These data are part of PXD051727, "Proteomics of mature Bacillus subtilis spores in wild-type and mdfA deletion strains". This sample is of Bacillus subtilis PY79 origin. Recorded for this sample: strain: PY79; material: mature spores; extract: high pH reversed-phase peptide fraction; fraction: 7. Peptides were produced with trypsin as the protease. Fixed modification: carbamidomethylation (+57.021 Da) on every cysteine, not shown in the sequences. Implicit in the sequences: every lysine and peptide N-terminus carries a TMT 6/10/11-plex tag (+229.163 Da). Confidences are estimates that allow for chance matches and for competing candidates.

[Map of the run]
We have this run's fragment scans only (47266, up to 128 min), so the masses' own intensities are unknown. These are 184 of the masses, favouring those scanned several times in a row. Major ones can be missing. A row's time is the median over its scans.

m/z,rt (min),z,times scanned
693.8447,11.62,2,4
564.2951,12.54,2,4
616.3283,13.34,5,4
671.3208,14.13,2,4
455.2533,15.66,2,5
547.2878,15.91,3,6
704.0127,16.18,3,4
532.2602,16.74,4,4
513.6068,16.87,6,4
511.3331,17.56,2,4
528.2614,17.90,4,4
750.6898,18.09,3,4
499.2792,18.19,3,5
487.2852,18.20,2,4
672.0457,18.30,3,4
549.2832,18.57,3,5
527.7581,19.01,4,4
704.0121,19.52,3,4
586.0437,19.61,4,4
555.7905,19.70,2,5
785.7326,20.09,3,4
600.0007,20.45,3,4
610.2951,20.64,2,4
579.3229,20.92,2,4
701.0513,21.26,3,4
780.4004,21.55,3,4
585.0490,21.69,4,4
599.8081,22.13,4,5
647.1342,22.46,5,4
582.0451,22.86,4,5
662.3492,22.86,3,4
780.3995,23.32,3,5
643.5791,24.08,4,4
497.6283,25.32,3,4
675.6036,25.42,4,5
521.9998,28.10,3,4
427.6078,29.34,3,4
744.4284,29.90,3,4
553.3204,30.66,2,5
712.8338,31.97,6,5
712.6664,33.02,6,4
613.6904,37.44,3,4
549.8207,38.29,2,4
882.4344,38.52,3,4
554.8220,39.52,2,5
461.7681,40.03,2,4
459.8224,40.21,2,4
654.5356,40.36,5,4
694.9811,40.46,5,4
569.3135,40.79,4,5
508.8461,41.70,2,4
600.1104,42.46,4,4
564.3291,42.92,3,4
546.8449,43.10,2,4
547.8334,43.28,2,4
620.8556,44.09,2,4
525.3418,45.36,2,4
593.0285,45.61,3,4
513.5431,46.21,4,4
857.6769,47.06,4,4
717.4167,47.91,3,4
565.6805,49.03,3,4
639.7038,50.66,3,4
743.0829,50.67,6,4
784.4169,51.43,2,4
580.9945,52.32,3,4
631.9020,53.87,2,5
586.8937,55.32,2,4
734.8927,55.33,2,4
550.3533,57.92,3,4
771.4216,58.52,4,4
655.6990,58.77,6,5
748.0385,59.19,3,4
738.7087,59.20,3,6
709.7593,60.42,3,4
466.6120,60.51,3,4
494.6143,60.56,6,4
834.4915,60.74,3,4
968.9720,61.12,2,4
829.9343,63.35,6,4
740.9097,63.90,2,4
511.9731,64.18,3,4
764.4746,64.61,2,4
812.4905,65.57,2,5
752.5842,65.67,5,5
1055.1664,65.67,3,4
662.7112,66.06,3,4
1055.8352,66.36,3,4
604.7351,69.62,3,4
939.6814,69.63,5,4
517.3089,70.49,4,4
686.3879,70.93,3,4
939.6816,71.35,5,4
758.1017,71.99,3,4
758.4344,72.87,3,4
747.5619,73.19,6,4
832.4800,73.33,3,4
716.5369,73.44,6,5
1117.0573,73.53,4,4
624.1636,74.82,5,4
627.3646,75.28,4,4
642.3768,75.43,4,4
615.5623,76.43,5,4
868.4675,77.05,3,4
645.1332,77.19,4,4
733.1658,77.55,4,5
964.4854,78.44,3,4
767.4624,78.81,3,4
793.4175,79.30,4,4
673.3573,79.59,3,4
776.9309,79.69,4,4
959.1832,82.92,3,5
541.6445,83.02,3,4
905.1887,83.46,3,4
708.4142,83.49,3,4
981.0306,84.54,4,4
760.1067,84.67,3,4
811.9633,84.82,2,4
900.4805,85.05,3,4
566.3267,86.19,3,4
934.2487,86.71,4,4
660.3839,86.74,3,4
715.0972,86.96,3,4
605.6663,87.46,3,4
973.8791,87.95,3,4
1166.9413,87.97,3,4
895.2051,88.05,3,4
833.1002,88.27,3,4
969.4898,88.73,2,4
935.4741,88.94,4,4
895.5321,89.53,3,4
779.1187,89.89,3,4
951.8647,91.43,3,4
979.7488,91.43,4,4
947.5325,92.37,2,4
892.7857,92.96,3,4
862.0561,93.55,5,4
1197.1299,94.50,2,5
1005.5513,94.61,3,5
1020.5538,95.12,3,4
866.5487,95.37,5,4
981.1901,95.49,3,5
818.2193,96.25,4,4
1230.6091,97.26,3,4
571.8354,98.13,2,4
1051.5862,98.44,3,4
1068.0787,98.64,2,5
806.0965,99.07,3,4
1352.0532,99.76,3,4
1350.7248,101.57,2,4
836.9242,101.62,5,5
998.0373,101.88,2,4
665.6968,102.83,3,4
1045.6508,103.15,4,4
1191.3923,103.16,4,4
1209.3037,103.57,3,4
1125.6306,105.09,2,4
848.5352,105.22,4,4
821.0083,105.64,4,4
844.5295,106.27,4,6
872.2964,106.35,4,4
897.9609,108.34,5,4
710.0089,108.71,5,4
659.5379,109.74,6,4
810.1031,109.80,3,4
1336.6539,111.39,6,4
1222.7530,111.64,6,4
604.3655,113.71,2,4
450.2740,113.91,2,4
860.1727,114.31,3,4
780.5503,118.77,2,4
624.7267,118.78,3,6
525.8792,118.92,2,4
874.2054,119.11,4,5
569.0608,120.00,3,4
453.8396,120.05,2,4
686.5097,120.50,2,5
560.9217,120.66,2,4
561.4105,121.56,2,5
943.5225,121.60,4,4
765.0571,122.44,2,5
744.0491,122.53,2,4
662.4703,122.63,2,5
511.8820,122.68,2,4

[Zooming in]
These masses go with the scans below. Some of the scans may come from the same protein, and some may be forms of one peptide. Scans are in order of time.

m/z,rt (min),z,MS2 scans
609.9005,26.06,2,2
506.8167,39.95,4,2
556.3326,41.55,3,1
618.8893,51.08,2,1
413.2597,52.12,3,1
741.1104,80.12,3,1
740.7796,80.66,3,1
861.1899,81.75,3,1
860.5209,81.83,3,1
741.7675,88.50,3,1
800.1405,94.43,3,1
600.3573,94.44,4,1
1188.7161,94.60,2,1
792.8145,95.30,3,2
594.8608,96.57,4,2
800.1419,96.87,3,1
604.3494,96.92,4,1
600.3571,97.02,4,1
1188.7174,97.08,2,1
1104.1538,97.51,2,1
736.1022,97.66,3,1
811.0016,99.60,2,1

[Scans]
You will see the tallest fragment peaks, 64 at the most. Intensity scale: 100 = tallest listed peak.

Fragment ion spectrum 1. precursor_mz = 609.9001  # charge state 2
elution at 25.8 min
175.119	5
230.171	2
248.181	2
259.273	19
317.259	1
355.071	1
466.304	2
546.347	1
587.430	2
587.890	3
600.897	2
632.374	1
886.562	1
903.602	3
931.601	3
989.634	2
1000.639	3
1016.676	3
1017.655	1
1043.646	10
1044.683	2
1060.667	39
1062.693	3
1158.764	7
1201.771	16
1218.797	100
Sequence: KVSGTLR (85%); or other (15%)
From: ATP synthase subunit alpha (atpA, P37808)
Peaks accounted for: 175.119 y1; 230.171 whole tag; 466.304 b5++; 587.430 b1; 600.897 precursor-H2O++; 632.374 y6; 903.602 a5; 931.601 b5; 1044.683 b6; 1218.797 precursor

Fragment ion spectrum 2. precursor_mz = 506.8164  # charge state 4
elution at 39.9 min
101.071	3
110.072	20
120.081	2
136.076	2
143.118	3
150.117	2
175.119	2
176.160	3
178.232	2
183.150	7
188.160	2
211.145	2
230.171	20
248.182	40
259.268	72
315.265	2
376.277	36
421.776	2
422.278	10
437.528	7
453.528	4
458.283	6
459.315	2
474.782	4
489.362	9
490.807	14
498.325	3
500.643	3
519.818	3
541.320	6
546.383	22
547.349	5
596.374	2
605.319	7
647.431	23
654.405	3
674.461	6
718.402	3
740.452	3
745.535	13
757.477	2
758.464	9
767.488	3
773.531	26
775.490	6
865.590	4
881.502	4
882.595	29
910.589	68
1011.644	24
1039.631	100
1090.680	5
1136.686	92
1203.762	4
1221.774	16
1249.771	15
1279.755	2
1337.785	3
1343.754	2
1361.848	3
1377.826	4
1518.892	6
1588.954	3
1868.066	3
Sequence: KSVHEPLQTGIK (99%)
From: ATP synthase subunit alpha (atpA, P37808)
Peaks accounted for: 101.071 imm(Q); 110.072 imm(H); 183.150 int(PL-CO); 211.145 int(PL); 230.171 whole tag; 376.277 y1; 489.362 y2; 546.383 y3; 647.431 y4; 674.461 b2; 745.535 a3; 757.477 y5-H2O; 758.464 y5-NH3; 773.531 b3; 775.490 y5; 882.595 a4; 910.589 b4; 1011.644 a5; 1039.631 b5; 1136.686 b6; 1221.774 a7; 1249.771 b7; 1377.826 b8

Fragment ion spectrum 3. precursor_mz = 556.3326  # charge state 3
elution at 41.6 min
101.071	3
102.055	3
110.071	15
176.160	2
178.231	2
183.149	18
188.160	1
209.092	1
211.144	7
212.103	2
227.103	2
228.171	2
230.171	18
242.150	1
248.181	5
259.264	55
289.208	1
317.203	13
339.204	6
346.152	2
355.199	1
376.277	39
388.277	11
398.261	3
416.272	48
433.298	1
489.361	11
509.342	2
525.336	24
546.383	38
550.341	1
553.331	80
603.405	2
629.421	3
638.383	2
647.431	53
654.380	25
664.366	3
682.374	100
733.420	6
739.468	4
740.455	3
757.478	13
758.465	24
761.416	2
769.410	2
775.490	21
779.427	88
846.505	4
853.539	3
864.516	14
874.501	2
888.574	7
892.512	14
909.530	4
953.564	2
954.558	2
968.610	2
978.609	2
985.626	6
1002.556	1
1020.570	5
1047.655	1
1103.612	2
Compared with scan 2, this peptide measures about 357.26 Da lighter. Recurring here: that scan's y1, y2, y3, y4 and y5. Moved by the same mass: scan 2's b2 to 317.203 (b1 here), b3 to 416.272 (b2 here), b4 to 553.331 (b3 here), b5 to 682.374 (b4 here), b6 to 779.427 (b5 here).
Sequence: SVHEPLQTGIK (99%)
From: ATP synthase subunit alpha (atpA, P37808)
Peaks accounted for: 101.071 imm(Q); 102.055 imm(E); 110.071 imm(H); 183.149 int(PL-CO); 209.092 int(EP-H2O); 211.144 int(PL); 227.103 int(EP); 230.171 whole tag; 242.150 int(LQ); 289.208 a1; 317.203 b1; 339.204 int(PLQ); 376.277 y1; 388.277 a2; 398.261 b2-H2O; 416.272 b2; 489.361 y2; 525.336 a3; 546.383 y3; 553.331 b3; 629.421 y4-H2O; 647.431 y4; 654.380 a4; 664.366 b4-H2O; 682.374 b4; 757.478 y5-H2O; 758.465 y5-NH3; 761.416 b5-H2O; 775.490 y5; 779.427 b5; 864.516 a6; 874.501 b6-H2O; 888.574 y6; 892.512 b6; 985.626 y7; 1002.556 b7-H2O; 1020.570 b7; 1103.612 b8-H2O

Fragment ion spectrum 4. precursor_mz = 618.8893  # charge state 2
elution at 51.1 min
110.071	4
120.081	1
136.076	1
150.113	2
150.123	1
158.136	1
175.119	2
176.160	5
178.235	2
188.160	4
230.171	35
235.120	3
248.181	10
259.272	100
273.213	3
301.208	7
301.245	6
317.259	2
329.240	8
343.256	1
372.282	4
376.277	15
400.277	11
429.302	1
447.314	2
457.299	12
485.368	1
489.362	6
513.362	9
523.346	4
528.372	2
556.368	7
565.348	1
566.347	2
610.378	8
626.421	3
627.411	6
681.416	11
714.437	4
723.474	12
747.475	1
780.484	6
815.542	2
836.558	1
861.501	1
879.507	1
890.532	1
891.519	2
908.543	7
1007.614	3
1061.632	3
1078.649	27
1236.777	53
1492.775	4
Sequence: VQVASFK (99%)
From: Putative RNA methyltransferase YpsC (ypsC, P50840)
Peaks accounted for: 120.081 imm(F); 230.171 whole tag; 301.245 a1; 329.240 b1; 376.277 y1; 429.302 a2; 457.299 b2; 523.346 y2; 528.372 a3; 556.368 b3; 610.378 y3; 627.411 b4; 681.416 y4; 714.437 b5; 780.484 y5; 861.501 b6; 890.532 y6-H2O; 891.519 y6-NH3; 908.543 y6; 1236.777 precursor
Apparently also in the isolation window: AVLPHLK, 2+, precursor 618.42. Ions: 400.277 b2; 489.362 y2; 513.362 b3; 626.421 y3; 723.474 y4; 747.475 b5; 836.558 y5

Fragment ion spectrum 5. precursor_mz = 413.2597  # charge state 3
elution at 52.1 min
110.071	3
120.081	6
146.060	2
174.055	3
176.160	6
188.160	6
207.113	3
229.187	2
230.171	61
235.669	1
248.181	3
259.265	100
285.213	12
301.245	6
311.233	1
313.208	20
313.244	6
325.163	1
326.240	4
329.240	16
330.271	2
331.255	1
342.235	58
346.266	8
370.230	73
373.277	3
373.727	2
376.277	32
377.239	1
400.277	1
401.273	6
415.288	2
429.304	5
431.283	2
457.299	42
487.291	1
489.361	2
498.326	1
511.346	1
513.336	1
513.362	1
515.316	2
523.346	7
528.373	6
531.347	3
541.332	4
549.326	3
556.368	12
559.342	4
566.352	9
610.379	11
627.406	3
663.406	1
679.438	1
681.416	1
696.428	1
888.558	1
Sequence: VQVASFK picked at isotope +1 (90%)
From: Putative RNA methyltransferase YpsC (ypsC, P50840)
Peaks accounted for: 120.081 imm(F); 230.171 whole tag; 301.245 a1; 329.240 b1; 376.277 y1; 429.304 a2; 457.299 b2; 523.346 y2; 528.373 a3; 556.368 b3; 610.379 y3; 627.406 b4; 663.406 y4-H2O; 681.416 y4; 696.428 b5-H2O

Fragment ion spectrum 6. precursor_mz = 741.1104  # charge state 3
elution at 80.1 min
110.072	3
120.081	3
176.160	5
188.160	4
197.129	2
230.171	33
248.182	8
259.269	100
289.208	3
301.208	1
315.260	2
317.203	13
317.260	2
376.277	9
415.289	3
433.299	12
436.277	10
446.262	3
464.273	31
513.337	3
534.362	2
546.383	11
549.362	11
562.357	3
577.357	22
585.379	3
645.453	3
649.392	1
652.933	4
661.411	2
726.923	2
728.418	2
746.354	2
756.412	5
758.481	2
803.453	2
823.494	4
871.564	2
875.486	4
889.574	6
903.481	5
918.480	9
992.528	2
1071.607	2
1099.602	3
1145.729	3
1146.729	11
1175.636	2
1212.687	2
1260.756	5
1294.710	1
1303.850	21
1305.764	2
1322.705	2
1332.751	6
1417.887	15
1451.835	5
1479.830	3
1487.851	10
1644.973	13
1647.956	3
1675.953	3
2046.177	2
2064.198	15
Sequence: SFIPEN[+0.9840]GKFPVIGK (99%)
From: Putative RNA methyltransferase YpsC (ypsC, P50840)
Peaks accounted for: 120.081 imm(F); 197.129 int(PV); 230.171 whole tag; 289.208 a1; 317.203 b1; 376.277 y1; 415.289 y2-H2O; 433.299 y2; 436.277 a2; 446.262 b2-H2O; 464.273 b2; 546.383 y3; 549.362 a3; 562.357 int(GKF); 577.357 b3; 645.453 y4; 756.412 int(PEN[+0.9840]GK); 803.453 b5; 889.574 y6; 903.481 int(PEN[+0.9840]GKF); 918.480 b6; 1303.850 y8; 1332.751 b8; 1451.835 a9; 1479.830 b9; 1644.973 y11; 1647.956 a11; 1675.953 b11

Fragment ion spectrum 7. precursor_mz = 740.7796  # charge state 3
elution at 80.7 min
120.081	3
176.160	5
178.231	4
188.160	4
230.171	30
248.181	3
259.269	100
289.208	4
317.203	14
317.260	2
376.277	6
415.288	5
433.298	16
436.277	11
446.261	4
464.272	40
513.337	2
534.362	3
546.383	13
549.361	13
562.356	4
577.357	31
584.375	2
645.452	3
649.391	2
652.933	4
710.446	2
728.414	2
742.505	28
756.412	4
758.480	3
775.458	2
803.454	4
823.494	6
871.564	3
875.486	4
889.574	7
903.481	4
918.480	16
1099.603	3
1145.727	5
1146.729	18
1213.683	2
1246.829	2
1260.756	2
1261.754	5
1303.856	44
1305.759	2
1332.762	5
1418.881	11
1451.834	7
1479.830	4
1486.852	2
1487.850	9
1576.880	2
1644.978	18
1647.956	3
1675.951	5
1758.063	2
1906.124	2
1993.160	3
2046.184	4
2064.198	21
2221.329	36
Against scan 6, the neutral mass is about 0.99 Da lighter. The peaks in common include scan 6's b3, b5, y1, y2, y3, y4, y6 and y8.
Sequence: SFIPENGKFPVIGK (99%)
From: Putative RNA methyltransferase YpsC (ypsC, P50840)
Peaks accounted for: 120.081 imm(F); 230.171 whole tag; 289.208 a1; 317.203 b1; 376.277 y1; 415.288 y2-H2O; 433.298 y2; 436.277 a2; 446.261 b2-H2O; 464.272 b2; 546.383 y3; 549.361 a3; 562.356 int(GKF); 577.357 b3; 645.452 y4; 742.505 y5; 775.458 a5; 803.454 b5; 889.574 y6; 1246.829 y7; 1303.856 y8

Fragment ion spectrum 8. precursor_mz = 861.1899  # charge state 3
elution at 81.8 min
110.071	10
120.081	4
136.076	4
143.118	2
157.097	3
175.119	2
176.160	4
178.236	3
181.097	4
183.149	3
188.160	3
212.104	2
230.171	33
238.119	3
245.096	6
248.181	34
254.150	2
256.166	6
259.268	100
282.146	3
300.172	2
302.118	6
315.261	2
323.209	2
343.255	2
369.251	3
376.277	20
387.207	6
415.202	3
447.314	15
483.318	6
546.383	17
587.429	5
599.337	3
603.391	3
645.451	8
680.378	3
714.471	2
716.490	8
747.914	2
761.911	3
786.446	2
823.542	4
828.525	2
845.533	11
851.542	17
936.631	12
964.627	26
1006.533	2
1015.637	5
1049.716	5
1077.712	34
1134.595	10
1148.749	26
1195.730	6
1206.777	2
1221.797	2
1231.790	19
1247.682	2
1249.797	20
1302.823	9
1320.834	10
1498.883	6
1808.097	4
Sequence: KYTLIATAPM[+15.9949]GIEAVVAK picked at isotope +2 (95%)
From: Putative RNA methyltransferase YpsC (ypsC, P50840)
Peaks accounted for: 136.076 imm(Y); 230.171 whole tag; 245.096 int(PM[+15.9949]); 302.118 int(PM[+15.9949]G); 376.277 y1; 415.202 int(PM[+15.9949]GI); 447.314 y2; 546.383 y3; 587.429 b1; 645.451 y4; 716.490 y5; 823.542 a3; 845.533 y6; 851.542 b3; 936.631 a4; 964.627 b4; 1015.637 y8; 1049.716 a5; 1077.712 b5; 1148.749 b6; 1195.730 y10-CH4SO; 1221.797 a7; 1231.790 b7-H2O; 1249.797 b7; 1302.823 b8-H2O; 1320.834 b8

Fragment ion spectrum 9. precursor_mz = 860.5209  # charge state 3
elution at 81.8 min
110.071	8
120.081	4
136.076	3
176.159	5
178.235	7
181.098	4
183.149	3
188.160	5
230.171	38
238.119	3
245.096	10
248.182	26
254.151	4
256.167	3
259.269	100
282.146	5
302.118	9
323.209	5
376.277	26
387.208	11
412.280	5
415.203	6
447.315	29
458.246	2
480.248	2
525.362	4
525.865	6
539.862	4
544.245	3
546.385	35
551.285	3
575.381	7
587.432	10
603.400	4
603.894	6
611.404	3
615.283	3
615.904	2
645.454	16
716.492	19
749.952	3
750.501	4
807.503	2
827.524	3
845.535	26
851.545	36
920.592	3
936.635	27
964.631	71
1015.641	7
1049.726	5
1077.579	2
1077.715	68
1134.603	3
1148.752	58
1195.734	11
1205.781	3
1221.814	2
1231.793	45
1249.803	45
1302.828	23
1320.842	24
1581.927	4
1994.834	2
Sequence: KYTLIATAPM[+15.9949]GIEAVVAK (99%)
From: Putative RNA methyltransferase YpsC (ypsC, P50840)
Peaks accounted for: 136.076 imm(Y); 230.171 whole tag; 245.096 int(PM[+15.9949]); 302.118 int(PM[+15.9949]G); 376.277 y1; 415.203 int(PM[+15.9949]GI); 447.315 y2; 544.245 int(PM[+15.9949]GIE); 546.385 y3; 587.432 b1; 615.283 int(PM[+15.9949]GIEA); 645.454 y4; 716.492 y5; 750.501 b2; 827.524 y6-H2O; 845.535 y6; 851.545 b3; 936.635 a4; 964.631 b4; 1015.641 y8; 1049.726 a5; 1077.715 b5; 1148.752 b6; 1195.734 y10-CH4SO; 1231.793 b7-H2O; 1249.803 b7; 1302.828 b8-H2O; 1320.842 b8

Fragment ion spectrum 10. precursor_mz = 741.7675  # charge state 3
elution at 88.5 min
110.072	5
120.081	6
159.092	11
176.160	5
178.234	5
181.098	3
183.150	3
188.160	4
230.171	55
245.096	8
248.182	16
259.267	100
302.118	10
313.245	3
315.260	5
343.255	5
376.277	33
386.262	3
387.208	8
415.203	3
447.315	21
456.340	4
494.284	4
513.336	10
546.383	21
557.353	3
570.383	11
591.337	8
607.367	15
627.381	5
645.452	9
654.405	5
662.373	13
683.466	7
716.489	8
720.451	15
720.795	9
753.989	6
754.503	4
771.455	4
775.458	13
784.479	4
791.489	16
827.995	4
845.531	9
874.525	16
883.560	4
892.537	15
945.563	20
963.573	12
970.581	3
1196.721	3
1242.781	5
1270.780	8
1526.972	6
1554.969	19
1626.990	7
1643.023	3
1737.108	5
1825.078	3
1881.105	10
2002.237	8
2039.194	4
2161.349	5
Sequence: YTLIATAPM[+15.9949]GIEAVVAK picked at isotope +1 (95%)
From: Putative RNA methyltransferase YpsC (ypsC, P50840)
Peaks accounted for: 230.171 whole tag; 302.118 int(PM[+15.9949]G); 376.277 y1; 415.203 int(PM[+15.9949]GI); 447.315 y2; 494.284 b2; 546.383 y3; 607.367 b3; 645.452 y4; 716.489 y5; 720.451 b4; 791.489 b5; 845.531 y6; 874.525 b6-H2O; 892.537 b6; 945.563 b7-H2O; 963.573 b7

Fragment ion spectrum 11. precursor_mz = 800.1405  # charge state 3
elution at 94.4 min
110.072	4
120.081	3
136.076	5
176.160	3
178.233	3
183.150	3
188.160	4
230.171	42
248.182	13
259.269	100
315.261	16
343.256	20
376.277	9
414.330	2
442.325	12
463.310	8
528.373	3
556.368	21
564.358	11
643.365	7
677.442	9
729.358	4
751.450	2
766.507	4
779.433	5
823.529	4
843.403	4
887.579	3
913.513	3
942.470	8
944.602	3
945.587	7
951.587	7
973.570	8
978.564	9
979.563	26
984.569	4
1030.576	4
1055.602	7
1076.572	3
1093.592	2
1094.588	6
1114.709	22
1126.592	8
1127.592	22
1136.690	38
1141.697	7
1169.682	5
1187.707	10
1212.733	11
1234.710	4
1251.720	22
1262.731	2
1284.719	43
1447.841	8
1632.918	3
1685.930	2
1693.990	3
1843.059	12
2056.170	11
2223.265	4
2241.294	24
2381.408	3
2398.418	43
Sequence: IVNPLGQPVDGLGPILTSK plus a sodium ion in place of a proton (+21.982 Da), site not determined (90%)
From: ATP synthase subunit alpha (atpA, P37808)
Peaks accounted for: 230.171 whole tag; 315.261 a1; 343.256 b1; 376.277 y1; 414.330 a2; 442.325 b2; 463.310 y2; 528.373 a3; 556.368 b3; 564.358 y3; 677.442 y4; 766.507 b5; 823.529 b6; 887.579 y6; 913.513 y16-NH3++; 944.602 y7; 951.587 b7; 1114.709 y9; 1251.720 y10; 1284.719 b10; 1447.841 y12; 1632.918 y14; 1843.059 y16; 2056.170 y18; 2398.418 precursor

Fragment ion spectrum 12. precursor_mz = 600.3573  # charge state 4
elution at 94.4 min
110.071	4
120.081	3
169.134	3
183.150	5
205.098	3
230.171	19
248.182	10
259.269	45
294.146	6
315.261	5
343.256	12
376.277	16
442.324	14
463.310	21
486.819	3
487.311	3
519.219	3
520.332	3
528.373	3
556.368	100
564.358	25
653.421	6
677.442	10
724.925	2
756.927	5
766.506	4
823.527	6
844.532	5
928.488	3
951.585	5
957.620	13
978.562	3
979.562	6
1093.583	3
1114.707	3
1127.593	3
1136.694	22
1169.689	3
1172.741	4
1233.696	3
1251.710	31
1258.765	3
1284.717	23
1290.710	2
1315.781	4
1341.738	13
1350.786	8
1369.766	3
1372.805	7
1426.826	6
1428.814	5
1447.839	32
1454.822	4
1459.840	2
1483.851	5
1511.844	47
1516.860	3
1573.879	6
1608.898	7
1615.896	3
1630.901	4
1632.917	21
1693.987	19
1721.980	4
The same neutral mass as scan 11, in a different charge state and at about the same time. The peaks in common include that scan's y1, y2, y3, y4, y9, y10, y12 and y14.
Sequence: IVNPLGQPVDGLGPILTSK, carrying a sodium ion in place of a proton (+21.982 Da) at an undetermined site (90%)
From: ATP synthase subunit alpha (atpA, P37808)
Peaks accounted for: 230.171 whole tag; 315.261 a1; 343.256 b1; 376.277 y1; 442.324 b2; 463.310 y2; 528.373 a3; 556.368 b3; 564.358 y3; 653.421 b4; 677.442 y4; 766.506 b5; 823.527 b6; 951.585 b7; 1114.707 y9; 1233.696 y10-H2O; 1251.710 y10; 1284.717 b10; 1341.738 b11; 1350.786 y11; 1426.826 a12; 1447.839 y12; 1454.822 b12; 1483.851 a13; 1511.844 b13; 1608.898 b14; 1615.896 y14-NH3; 1632.917 y14; 1693.987 a15; 1721.980 b15

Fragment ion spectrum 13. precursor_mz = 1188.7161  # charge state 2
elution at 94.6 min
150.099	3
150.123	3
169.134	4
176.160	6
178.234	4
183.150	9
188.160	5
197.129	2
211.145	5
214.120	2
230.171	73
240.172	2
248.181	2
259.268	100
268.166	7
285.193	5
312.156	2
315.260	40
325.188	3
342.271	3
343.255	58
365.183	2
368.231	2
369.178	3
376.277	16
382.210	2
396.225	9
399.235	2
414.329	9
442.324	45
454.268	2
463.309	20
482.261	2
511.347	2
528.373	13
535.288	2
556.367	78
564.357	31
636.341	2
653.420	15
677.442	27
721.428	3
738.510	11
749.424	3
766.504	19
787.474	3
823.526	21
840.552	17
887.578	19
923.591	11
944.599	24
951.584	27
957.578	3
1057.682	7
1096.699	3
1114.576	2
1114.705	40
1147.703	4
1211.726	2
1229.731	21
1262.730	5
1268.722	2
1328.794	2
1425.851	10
Relative to scan 11, the neutral mass is about 21.98 Da lighter. Recurring here: scan 11's b7, y1, y2, y3, y4, y6, y7 and y9. Shifted by that mass: that scan's b10 to 1262.730, y10 to 1229.731, y12 to 1425.851.
Sequence: IVNPLGQPVDGLGPILTSK (99%)
From: ATP synthase subunit alpha (atpA, P37808)
Peaks accounted for: 169.134 int(PV-CO); 183.150 int(PL-CO); 197.129 int(PV); 211.145 int(PL); 214.120 int(VN); 230.171 whole tag; 268.166 int(PLG); 312.156 int(PVD); 315.260 a1; 325.188 int(NPL); 343.255 b1; 369.178 int(PVDG); 376.277 y1; 382.210 int(NPLG); 396.225 int(PLGQ); 414.329 a2; 442.324 b2; 463.309 y2; 482.261 int(PVDGL); 528.373 a3; 556.367 b3; 564.357 y3; 653.420 b4; 677.442 y4; 738.510 a5; 766.504 b5; 823.526 b6; 887.578 y6; 923.591 a7; 944.599 y7; 951.584 b7; 1057.682 y8; 1096.699 y9-H2O; 1114.705 y9; 1147.703 b9; 1211.726 y10-H2O; 1229.731 y10; 1262.730 b10; 1328.794 y11; 1425.851 y12

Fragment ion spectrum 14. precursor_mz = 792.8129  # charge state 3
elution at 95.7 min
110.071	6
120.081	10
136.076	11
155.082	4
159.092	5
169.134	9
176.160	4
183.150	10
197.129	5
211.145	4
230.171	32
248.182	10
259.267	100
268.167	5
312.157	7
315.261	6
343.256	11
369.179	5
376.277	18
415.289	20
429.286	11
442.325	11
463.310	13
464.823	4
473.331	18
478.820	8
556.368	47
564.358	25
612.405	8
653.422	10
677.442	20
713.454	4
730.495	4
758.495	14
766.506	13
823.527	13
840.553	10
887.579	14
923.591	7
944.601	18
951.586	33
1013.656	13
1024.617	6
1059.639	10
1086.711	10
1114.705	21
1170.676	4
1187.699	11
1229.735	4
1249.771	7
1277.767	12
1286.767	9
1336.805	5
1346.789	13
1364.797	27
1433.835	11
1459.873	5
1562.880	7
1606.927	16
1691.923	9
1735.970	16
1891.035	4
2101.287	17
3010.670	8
The same neutral mass as scan 13, in a different charge state. The peaks in common include scan 13's y1, y2, y3, y4, y6, y7, y9 and y10.
Sequence: IVNPLGQPVDGLGPILTSK (99%)
From: ATP synthase subunit alpha (atpA, P37808)
Peaks accounted for: 230.171 whole tag; 268.167 int(PLG); 312.157 int(PVD); 315.261 a1; 343.256 b1; 369.179 int(PVDG); 376.277 y1; 442.325 b2; 463.310 y2; 556.368 b3; 564.358 y3; 653.422 b4; 677.442 y4; 766.506 b5; 823.527 b6; 887.579 y6; 923.591 a7; 944.601 y7; 951.586 b7; 1114.705 y9; 1229.735 y10

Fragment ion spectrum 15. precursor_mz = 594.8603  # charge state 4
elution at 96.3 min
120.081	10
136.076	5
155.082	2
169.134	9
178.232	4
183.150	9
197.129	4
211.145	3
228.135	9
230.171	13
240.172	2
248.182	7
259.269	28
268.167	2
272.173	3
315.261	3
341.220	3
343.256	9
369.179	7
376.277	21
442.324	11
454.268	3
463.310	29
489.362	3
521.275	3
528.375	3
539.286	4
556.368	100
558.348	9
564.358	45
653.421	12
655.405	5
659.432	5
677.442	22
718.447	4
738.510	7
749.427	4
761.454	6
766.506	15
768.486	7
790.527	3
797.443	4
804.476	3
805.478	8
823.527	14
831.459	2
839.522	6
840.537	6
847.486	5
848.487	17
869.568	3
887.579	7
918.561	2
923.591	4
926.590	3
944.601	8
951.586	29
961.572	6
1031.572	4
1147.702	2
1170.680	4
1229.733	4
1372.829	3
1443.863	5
Same neutral mass as scan 14, at another charge. Recurring here: scan 14's b7, y1, y2, y3, y4, y6, y7 and y10.
Sequence: IVNPLGQPVDGLGPILTSK (99%)
From: ATP synthase subunit alpha (atpA, P37808)
Peaks accounted for: 155.082 int(GP); 169.134 int(PV-CO); 183.150 int(PL-CO); 197.129 int(PV); 211.145 int(PL); 228.135 int(GLG); 230.171 whole tag; 268.167 int(PLG); 315.261 a1; 343.256 b1; 369.179 int(PVDG); 376.277 y1; 442.324 b2; 463.310 y2; 528.375 a3; 539.286 int(PVDGLG); 556.368 b3; 564.358 y3; 653.421 b4; 659.432 y4-H2O; 677.442 y4; 738.510 a5; 766.506 b5; 790.527 y5; 823.527 b6; 869.568 y6-H2O; 887.579 y6; 923.591 a7; 926.590 y7-H2O; 944.601 y7; 951.586 b7; 1147.702 b9; 1229.733 y10

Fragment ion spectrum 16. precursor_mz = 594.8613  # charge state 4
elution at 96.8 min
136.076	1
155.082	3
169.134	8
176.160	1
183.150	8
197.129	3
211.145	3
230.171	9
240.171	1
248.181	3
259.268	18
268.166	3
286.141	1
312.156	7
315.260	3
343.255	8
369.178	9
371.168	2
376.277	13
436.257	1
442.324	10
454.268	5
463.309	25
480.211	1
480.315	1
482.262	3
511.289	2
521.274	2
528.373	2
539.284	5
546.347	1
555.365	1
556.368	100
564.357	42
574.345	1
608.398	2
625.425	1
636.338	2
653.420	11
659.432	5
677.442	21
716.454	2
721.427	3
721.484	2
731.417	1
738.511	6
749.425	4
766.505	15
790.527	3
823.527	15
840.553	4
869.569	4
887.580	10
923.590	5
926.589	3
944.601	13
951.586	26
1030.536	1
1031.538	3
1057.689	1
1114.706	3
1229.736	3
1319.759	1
Same neutral mass as scan 14, in a different charge state. Recurring here: scan 14's y1, y2, y3, y4, y6, y7, y9 and y10.
Sequence: IVNPLGQPVDGLGPILTSK (99%)
From: ATP synthase subunit alpha (atpA, P37808)
Peaks accounted for: 155.082 int(GP); 169.134 int(PV-CO); 183.150 int(PL-CO); 197.129 int(PV); 211.145 int(PL); 230.171 whole tag; 268.166 int(PLG); 286.141 int(DGL); 312.156 int(PVD); 315.260 a1; 343.255 b1; 369.178 int(PVDG); 376.277 y1; 442.324 b2; 463.309 y2; 482.262 int(PVDGL); 528.373 a3; 539.284 int(PVDGLG); 546.347 y3-H2O; 556.368 b3; 564.357 y3; 625.425 a4; 653.420 b4; 659.432 y4-H2O; 677.442 y4; 738.511 a5; 766.505 b5; 790.527 y5; 823.527 b6; 869.569 y6-H2O; 887.580 y6; 923.590 a7; 926.589 y7-H2O; 944.601 y7; 951.586 b7; 1057.689 y8; 1114.706 y9; 1229.736 y10; 1319.759 b11

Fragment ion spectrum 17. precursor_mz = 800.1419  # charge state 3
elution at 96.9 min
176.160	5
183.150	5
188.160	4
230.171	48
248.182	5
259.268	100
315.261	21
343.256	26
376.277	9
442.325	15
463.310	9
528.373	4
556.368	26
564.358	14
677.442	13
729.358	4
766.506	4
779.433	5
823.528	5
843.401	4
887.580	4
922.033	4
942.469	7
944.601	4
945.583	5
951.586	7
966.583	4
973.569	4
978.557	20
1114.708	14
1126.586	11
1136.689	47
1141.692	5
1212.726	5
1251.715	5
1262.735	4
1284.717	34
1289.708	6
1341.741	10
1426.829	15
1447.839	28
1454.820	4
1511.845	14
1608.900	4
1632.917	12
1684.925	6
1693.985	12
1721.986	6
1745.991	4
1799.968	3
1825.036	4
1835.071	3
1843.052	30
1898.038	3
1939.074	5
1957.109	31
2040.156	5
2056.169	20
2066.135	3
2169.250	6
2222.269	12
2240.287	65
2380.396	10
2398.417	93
The same neutral mass as scan 12, in a different charge state, but 2 min later. Shared peaks include that scan's y1, y2, y3, y4, y9, y10, y12 and y14.
Sequence: IVNPLGQPVDGLGPILTSK with a sodium ion in place of a proton (+21.982 Da) (unlocalised) (90%)
From: ATP synthase subunit alpha (atpA, P37808)
Peaks accounted for: 230.171 whole tag; 315.261 a1; 343.256 b1; 376.277 y1; 442.325 b2; 463.310 y2; 528.373 a3; 556.368 b3; 564.358 y3; 677.442 y4; 766.506 b5; 823.528 b6; 887.580 y6; 922.033 y16++; 944.601 y7; 951.586 b7; 1114.708 y9; 1251.715 y10; 1284.717 b10; 1341.741 b11; 1426.829 a12; 1447.839 y12; 1454.820 b12; 1511.845 b13; 1608.900 b14; 1632.917 y14; 1693.985 a15; 1721.986 b15; 1745.991 y15; 1825.036 y16-H2O; 1835.071 b16; 1843.052 y16; 1939.074 y17-H2O; 1957.109 y17; 2056.169 y18; 2398.417 precursor

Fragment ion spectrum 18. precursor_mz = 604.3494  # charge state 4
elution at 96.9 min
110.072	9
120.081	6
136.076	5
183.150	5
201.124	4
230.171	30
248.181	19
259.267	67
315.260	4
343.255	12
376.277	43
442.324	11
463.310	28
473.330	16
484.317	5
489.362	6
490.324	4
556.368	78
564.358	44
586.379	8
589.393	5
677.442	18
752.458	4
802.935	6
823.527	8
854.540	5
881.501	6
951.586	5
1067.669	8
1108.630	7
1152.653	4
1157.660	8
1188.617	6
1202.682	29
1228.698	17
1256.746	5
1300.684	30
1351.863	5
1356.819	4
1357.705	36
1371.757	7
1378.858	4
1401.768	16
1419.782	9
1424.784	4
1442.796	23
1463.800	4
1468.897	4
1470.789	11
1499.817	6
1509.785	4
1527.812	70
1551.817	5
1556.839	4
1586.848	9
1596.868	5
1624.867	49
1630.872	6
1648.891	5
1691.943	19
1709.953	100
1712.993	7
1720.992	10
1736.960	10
Compared with scan 13, this peptide measures about 37.95 Da heavier. Shared peaks include scan 13's b2, b3, b6, b7, y1, y2, y3 and y4. Shifted by that mass: scan 13's b10 to 1300.684, y12 to 1463.800.
Sequence: IVNPLGQPVDGLGPILTSK and a calcium ion in place of two protons (+37.947 Da), position not fixed by the fragments (90%)
From: ATP synthase subunit alpha (atpA, P37808)
Peaks accounted for: 230.171 whole tag; 315.260 a1; 343.255 b1; 376.277 y1; 442.324 b2; 463.310 y2; 556.368 b3; 564.358 y3; 677.442 y4; 823.527 b6; 951.586 b7; 1300.684 b10; 1357.705 b11; 1442.796 a12; 1463.800 y12; 1470.789 b12; 1499.817 a13; 1527.812 b13; 1596.868 a14; 1624.867 b14; 1630.872 y14-H2O; 1648.891 y14

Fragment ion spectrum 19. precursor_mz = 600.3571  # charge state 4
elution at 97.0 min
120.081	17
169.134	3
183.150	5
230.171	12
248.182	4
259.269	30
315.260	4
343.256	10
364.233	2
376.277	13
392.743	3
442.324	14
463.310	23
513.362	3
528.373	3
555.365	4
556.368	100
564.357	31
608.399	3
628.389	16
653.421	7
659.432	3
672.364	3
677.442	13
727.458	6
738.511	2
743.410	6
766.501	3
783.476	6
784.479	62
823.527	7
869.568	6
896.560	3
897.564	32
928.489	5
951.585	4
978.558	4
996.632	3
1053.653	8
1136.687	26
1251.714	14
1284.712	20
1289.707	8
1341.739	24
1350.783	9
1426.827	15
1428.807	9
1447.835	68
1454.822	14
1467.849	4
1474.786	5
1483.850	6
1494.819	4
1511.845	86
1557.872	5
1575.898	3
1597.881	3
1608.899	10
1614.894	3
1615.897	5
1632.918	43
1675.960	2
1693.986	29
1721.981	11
The same neutral mass as scan 11, in a different charge state, but 3 min later. The peaks in common include scan 11's b10, y1, y2, y3, y4, y10, y12 and y14.
Sequence: IVNPLGQPVDGLGPILTSK with a sodium ion in place of a proton (+21.982 Da) (unlocalised) (90%)
From: ATP synthase subunit alpha (atpA, P37808)
Peaks accounted for: 230.171 whole tag; 315.260 a1; 343.256 b1; 376.277 y1; 442.324 b2; 463.310 y2; 528.373 a3; 556.368 b3; 564.357 y3; 653.421 b4; 659.432 y4-H2O; 677.442 y4; 738.511 a5; 766.501 b5; 823.527 b6; 869.568 y6-H2O; 951.585 b7; 1251.714 y10; 1284.712 b10; 1341.739 b11; 1350.783 y11; 1426.827 a12; 1447.835 y12; 1454.822 b12; 1483.850 a13; 1494.819 b13-NH3; 1511.845 b13; 1575.898 y13; 1608.899 b14; 1615.897 y14-NH3; 1632.918 y14; 1693.986 a15; 1721.981 b15

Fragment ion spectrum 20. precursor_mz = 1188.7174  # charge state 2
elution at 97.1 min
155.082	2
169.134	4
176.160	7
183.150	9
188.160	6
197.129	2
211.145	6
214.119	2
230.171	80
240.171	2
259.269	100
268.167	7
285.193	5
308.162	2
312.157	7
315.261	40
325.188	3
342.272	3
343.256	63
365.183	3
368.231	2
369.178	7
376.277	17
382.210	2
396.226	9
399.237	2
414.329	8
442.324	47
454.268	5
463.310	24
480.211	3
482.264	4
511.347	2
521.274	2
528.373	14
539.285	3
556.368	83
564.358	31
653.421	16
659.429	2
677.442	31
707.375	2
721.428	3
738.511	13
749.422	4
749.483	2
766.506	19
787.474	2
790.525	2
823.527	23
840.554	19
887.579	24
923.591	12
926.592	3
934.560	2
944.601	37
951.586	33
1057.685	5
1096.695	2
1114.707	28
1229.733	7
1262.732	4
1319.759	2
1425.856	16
The same precursor as scan 13, but 2 min later. Shared peaks include that scan's y3, y4, y6, y7, y8, y9, y10 and y12.
Sequence: IVNPLGQPVDGLGPILTSK (99%)
From: ATP synthase subunit alpha (atpA, P37808)
Peaks accounted for: 155.082 int(GP); 169.134 int(PV-CO); 183.150 int(PL-CO); 197.129 int(PV); 211.145 int(PL); 214.119 int(VN); 230.171 whole tag; 268.167 int(PLG); 312.157 int(PVD); 315.261 a1; 325.188 int(NPL); 343.256 b1; 369.178 int(PVDG); 376.277 y1; 382.210 int(NPLG); 396.226 int(PLGQ); 414.329 a2; 442.324 b2; 463.310 y2; 482.264 int(PVDGL); 528.373 a3; 539.285 int(PVDGLG); 556.368 b3; 564.358 y3; 653.421 b4; 659.429 y4-H2O; 677.442 y4; 738.511 a5; 749.483 b5-NH3; 766.506 b5; 790.525 y5; 823.527 b6; 887.579 y6; 923.591 a7; 926.592 y7-H2O; 934.560 b7-NH3; 944.601 y7; 951.586 b7; 1057.685 y8; 1096.695 y9-H2O; 1114.707 y9; 1229.733 y10; 1262.732 b10; 1319.759 b11; 1425.856 y12

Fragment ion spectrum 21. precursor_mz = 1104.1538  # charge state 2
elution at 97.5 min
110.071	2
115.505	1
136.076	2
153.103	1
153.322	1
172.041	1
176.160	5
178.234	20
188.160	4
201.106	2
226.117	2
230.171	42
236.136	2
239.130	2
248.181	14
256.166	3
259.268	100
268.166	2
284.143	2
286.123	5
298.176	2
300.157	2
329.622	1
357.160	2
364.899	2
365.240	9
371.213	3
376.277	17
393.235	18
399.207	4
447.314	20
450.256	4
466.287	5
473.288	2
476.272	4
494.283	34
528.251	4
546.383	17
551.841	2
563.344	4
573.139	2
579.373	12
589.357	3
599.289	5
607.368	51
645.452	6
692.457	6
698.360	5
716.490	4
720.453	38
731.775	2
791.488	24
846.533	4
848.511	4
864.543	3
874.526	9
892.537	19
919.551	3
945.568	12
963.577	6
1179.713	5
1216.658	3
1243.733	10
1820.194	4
Sequence: YTLIATAPMGIEAVVAK picked at isotope +1 (99%)
From: Putative RNA methyltransferase YpsC (ypsC, P50840)
Peaks accounted for: 136.076 imm(Y); 230.171 whole tag; 286.123 int(PMG); 300.157 int(GIE); 357.160 int(APMG); 365.240 a1; 376.277 y1; 393.235 b1; 399.207 int(PMGI); 447.314 y2; 466.287 a2; 476.272 b2-H2O; 494.283 b2; 528.251 int(PMGIE); 546.383 y3; 579.373 a3; 589.357 b3-H2O; 599.289 int(PMGIEA); 607.368 b3; 645.452 y4; 692.457 a4; 716.490 y5; 720.453 b4; 791.488 b5; 848.511 y15-NH3++; 864.543 a6; 874.526 b6-H2O; 892.537 b6; 945.568 b7-H2O; 963.577 b7; 1243.733 y10

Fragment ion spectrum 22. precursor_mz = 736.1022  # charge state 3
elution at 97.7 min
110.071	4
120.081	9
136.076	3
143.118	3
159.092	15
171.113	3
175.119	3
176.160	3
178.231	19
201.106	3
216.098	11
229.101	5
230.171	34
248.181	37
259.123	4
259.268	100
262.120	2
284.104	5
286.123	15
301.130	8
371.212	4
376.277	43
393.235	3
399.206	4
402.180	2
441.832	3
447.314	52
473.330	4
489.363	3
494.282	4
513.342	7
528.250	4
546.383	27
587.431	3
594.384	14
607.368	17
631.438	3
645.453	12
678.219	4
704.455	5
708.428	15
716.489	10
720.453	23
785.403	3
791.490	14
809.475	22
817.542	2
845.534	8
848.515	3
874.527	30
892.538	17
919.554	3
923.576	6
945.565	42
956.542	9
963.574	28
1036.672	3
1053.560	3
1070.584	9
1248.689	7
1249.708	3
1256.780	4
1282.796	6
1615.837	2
Relative to scan 9, the neutral mass is about 373.26 Da lighter. The peaks in common include that scan's y1, y2, y3, y4, y5 and y6.
Sequence: YTLIATAPMGIEAVVAK (99%)
From: Putative RNA methyltransferase YpsC (ypsC, P50840)
Peaks accounted for: 136.076 imm(Y); 143.118 int(GI-CO); 171.113 int(GI); 201.106 int(PM-CO); 229.101 int(PM); 230.171 whole tag; 286.123 int(PMG); 376.277 y1; 393.235 b1; 399.206 int(PMGI); 447.314 y2; 494.282 b2; 528.250 int(PMGIE); 546.383 y3; 607.368 b3; 645.453 y4; 716.489 y5; 720.453 b4; 791.490 b5; 845.534 y6; 874.527 b6-H2O; 892.538 b6; 945.565 b7-H2O; 963.574 b7; 1248.689 b10

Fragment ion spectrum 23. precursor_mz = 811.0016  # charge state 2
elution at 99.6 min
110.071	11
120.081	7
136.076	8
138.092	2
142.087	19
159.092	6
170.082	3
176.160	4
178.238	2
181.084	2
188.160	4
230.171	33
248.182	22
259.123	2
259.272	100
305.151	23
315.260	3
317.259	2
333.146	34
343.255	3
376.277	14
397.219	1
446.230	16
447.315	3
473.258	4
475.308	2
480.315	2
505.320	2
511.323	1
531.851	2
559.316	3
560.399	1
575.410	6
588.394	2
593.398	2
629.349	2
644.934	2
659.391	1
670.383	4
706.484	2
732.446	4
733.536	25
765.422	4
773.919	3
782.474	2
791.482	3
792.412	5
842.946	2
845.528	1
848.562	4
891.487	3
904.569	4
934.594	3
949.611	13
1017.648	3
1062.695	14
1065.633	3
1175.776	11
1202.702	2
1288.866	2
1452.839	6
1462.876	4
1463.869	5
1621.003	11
Sequence: no reliable match

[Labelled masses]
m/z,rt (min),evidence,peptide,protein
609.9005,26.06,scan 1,KVSGTLR,atpA
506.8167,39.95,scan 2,KSVHEPLQTGIK,atpA
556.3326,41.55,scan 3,SVHEPLQTGIK,atpA
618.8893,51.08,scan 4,VQVASFK,ypsC
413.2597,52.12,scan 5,VQVASFK picked at isotope +1,ypsC
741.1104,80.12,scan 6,SFIPEN[+0.9840]GKFPVIGK,ypsC
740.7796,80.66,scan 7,SFIPENGKFPVIGK,ypsC
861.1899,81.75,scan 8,KYTLIATAPM[+15.9949]GIEAVVAK picked at isotope +2,ypsC
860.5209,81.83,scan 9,KYTLIATAPM[+15.9949]GIEAVVAK,ypsC
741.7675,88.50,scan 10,YTLIATAPM[+15.9949]GIEAVVAK picked at isotope +1,ypsC
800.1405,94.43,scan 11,IVNPLGQPVDGLGPILTSK with a sodium ion in place of a proton (+21.982 Da); the site is not settled,atpA
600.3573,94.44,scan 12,IVNPLGQPVDGLGPILTSK with a sodium ion in place of a proton (+21.982 Da); the site is not settled,atpA
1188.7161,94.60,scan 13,IVNPLGQPVDGLGPILTSK,atpA
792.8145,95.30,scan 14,IVNPLGQPVDGLGPILTSK,atpA
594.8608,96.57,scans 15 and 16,IVNPLGQPVDGLGPILTSK,atpA
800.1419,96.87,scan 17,IVNPLGQPVDGLGPILTSK + a sodium ion in place of a proton (+21.982 Da) (site open),atpA
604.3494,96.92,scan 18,"IVNPLGQPVDGLGPILTSK, carrying a calcium ion in place of two protons (+37.947 Da) at an undetermined site",atpA
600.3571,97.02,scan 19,"IVNPLGQPVDGLGPILTSK and a sodium ion in place of a proton (+21.982 Da), position not fixed by the fragments",atpA
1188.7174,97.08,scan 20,IVNPLGQPVDGLGPILTSK,atpA
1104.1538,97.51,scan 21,YTLIATAPMGIEAVVAK picked at isotope +1,ypsC
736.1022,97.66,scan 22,YTLIATAPMGIEAVVAK,ypsC
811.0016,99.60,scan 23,not assigned,-

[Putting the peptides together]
- Scans 1, 2, 3, 11, 12, 13, 14, 15, 16, 17, 18, 19 and 20: 4 peptides of ATP synthase subunit alpha (atpA, P37808). These scans cover residues 107-125, 140-151 and 377-383 of its 502 residues.
- Scans 4, 5, 6, 7, 8, 9, 10, 21 and 22: 4 peptides of Putative RNA methyltransferase YpsC (ypsC, P50840). These scans cover residues 3-20, 60-66 and 84-97 of its 385 residues.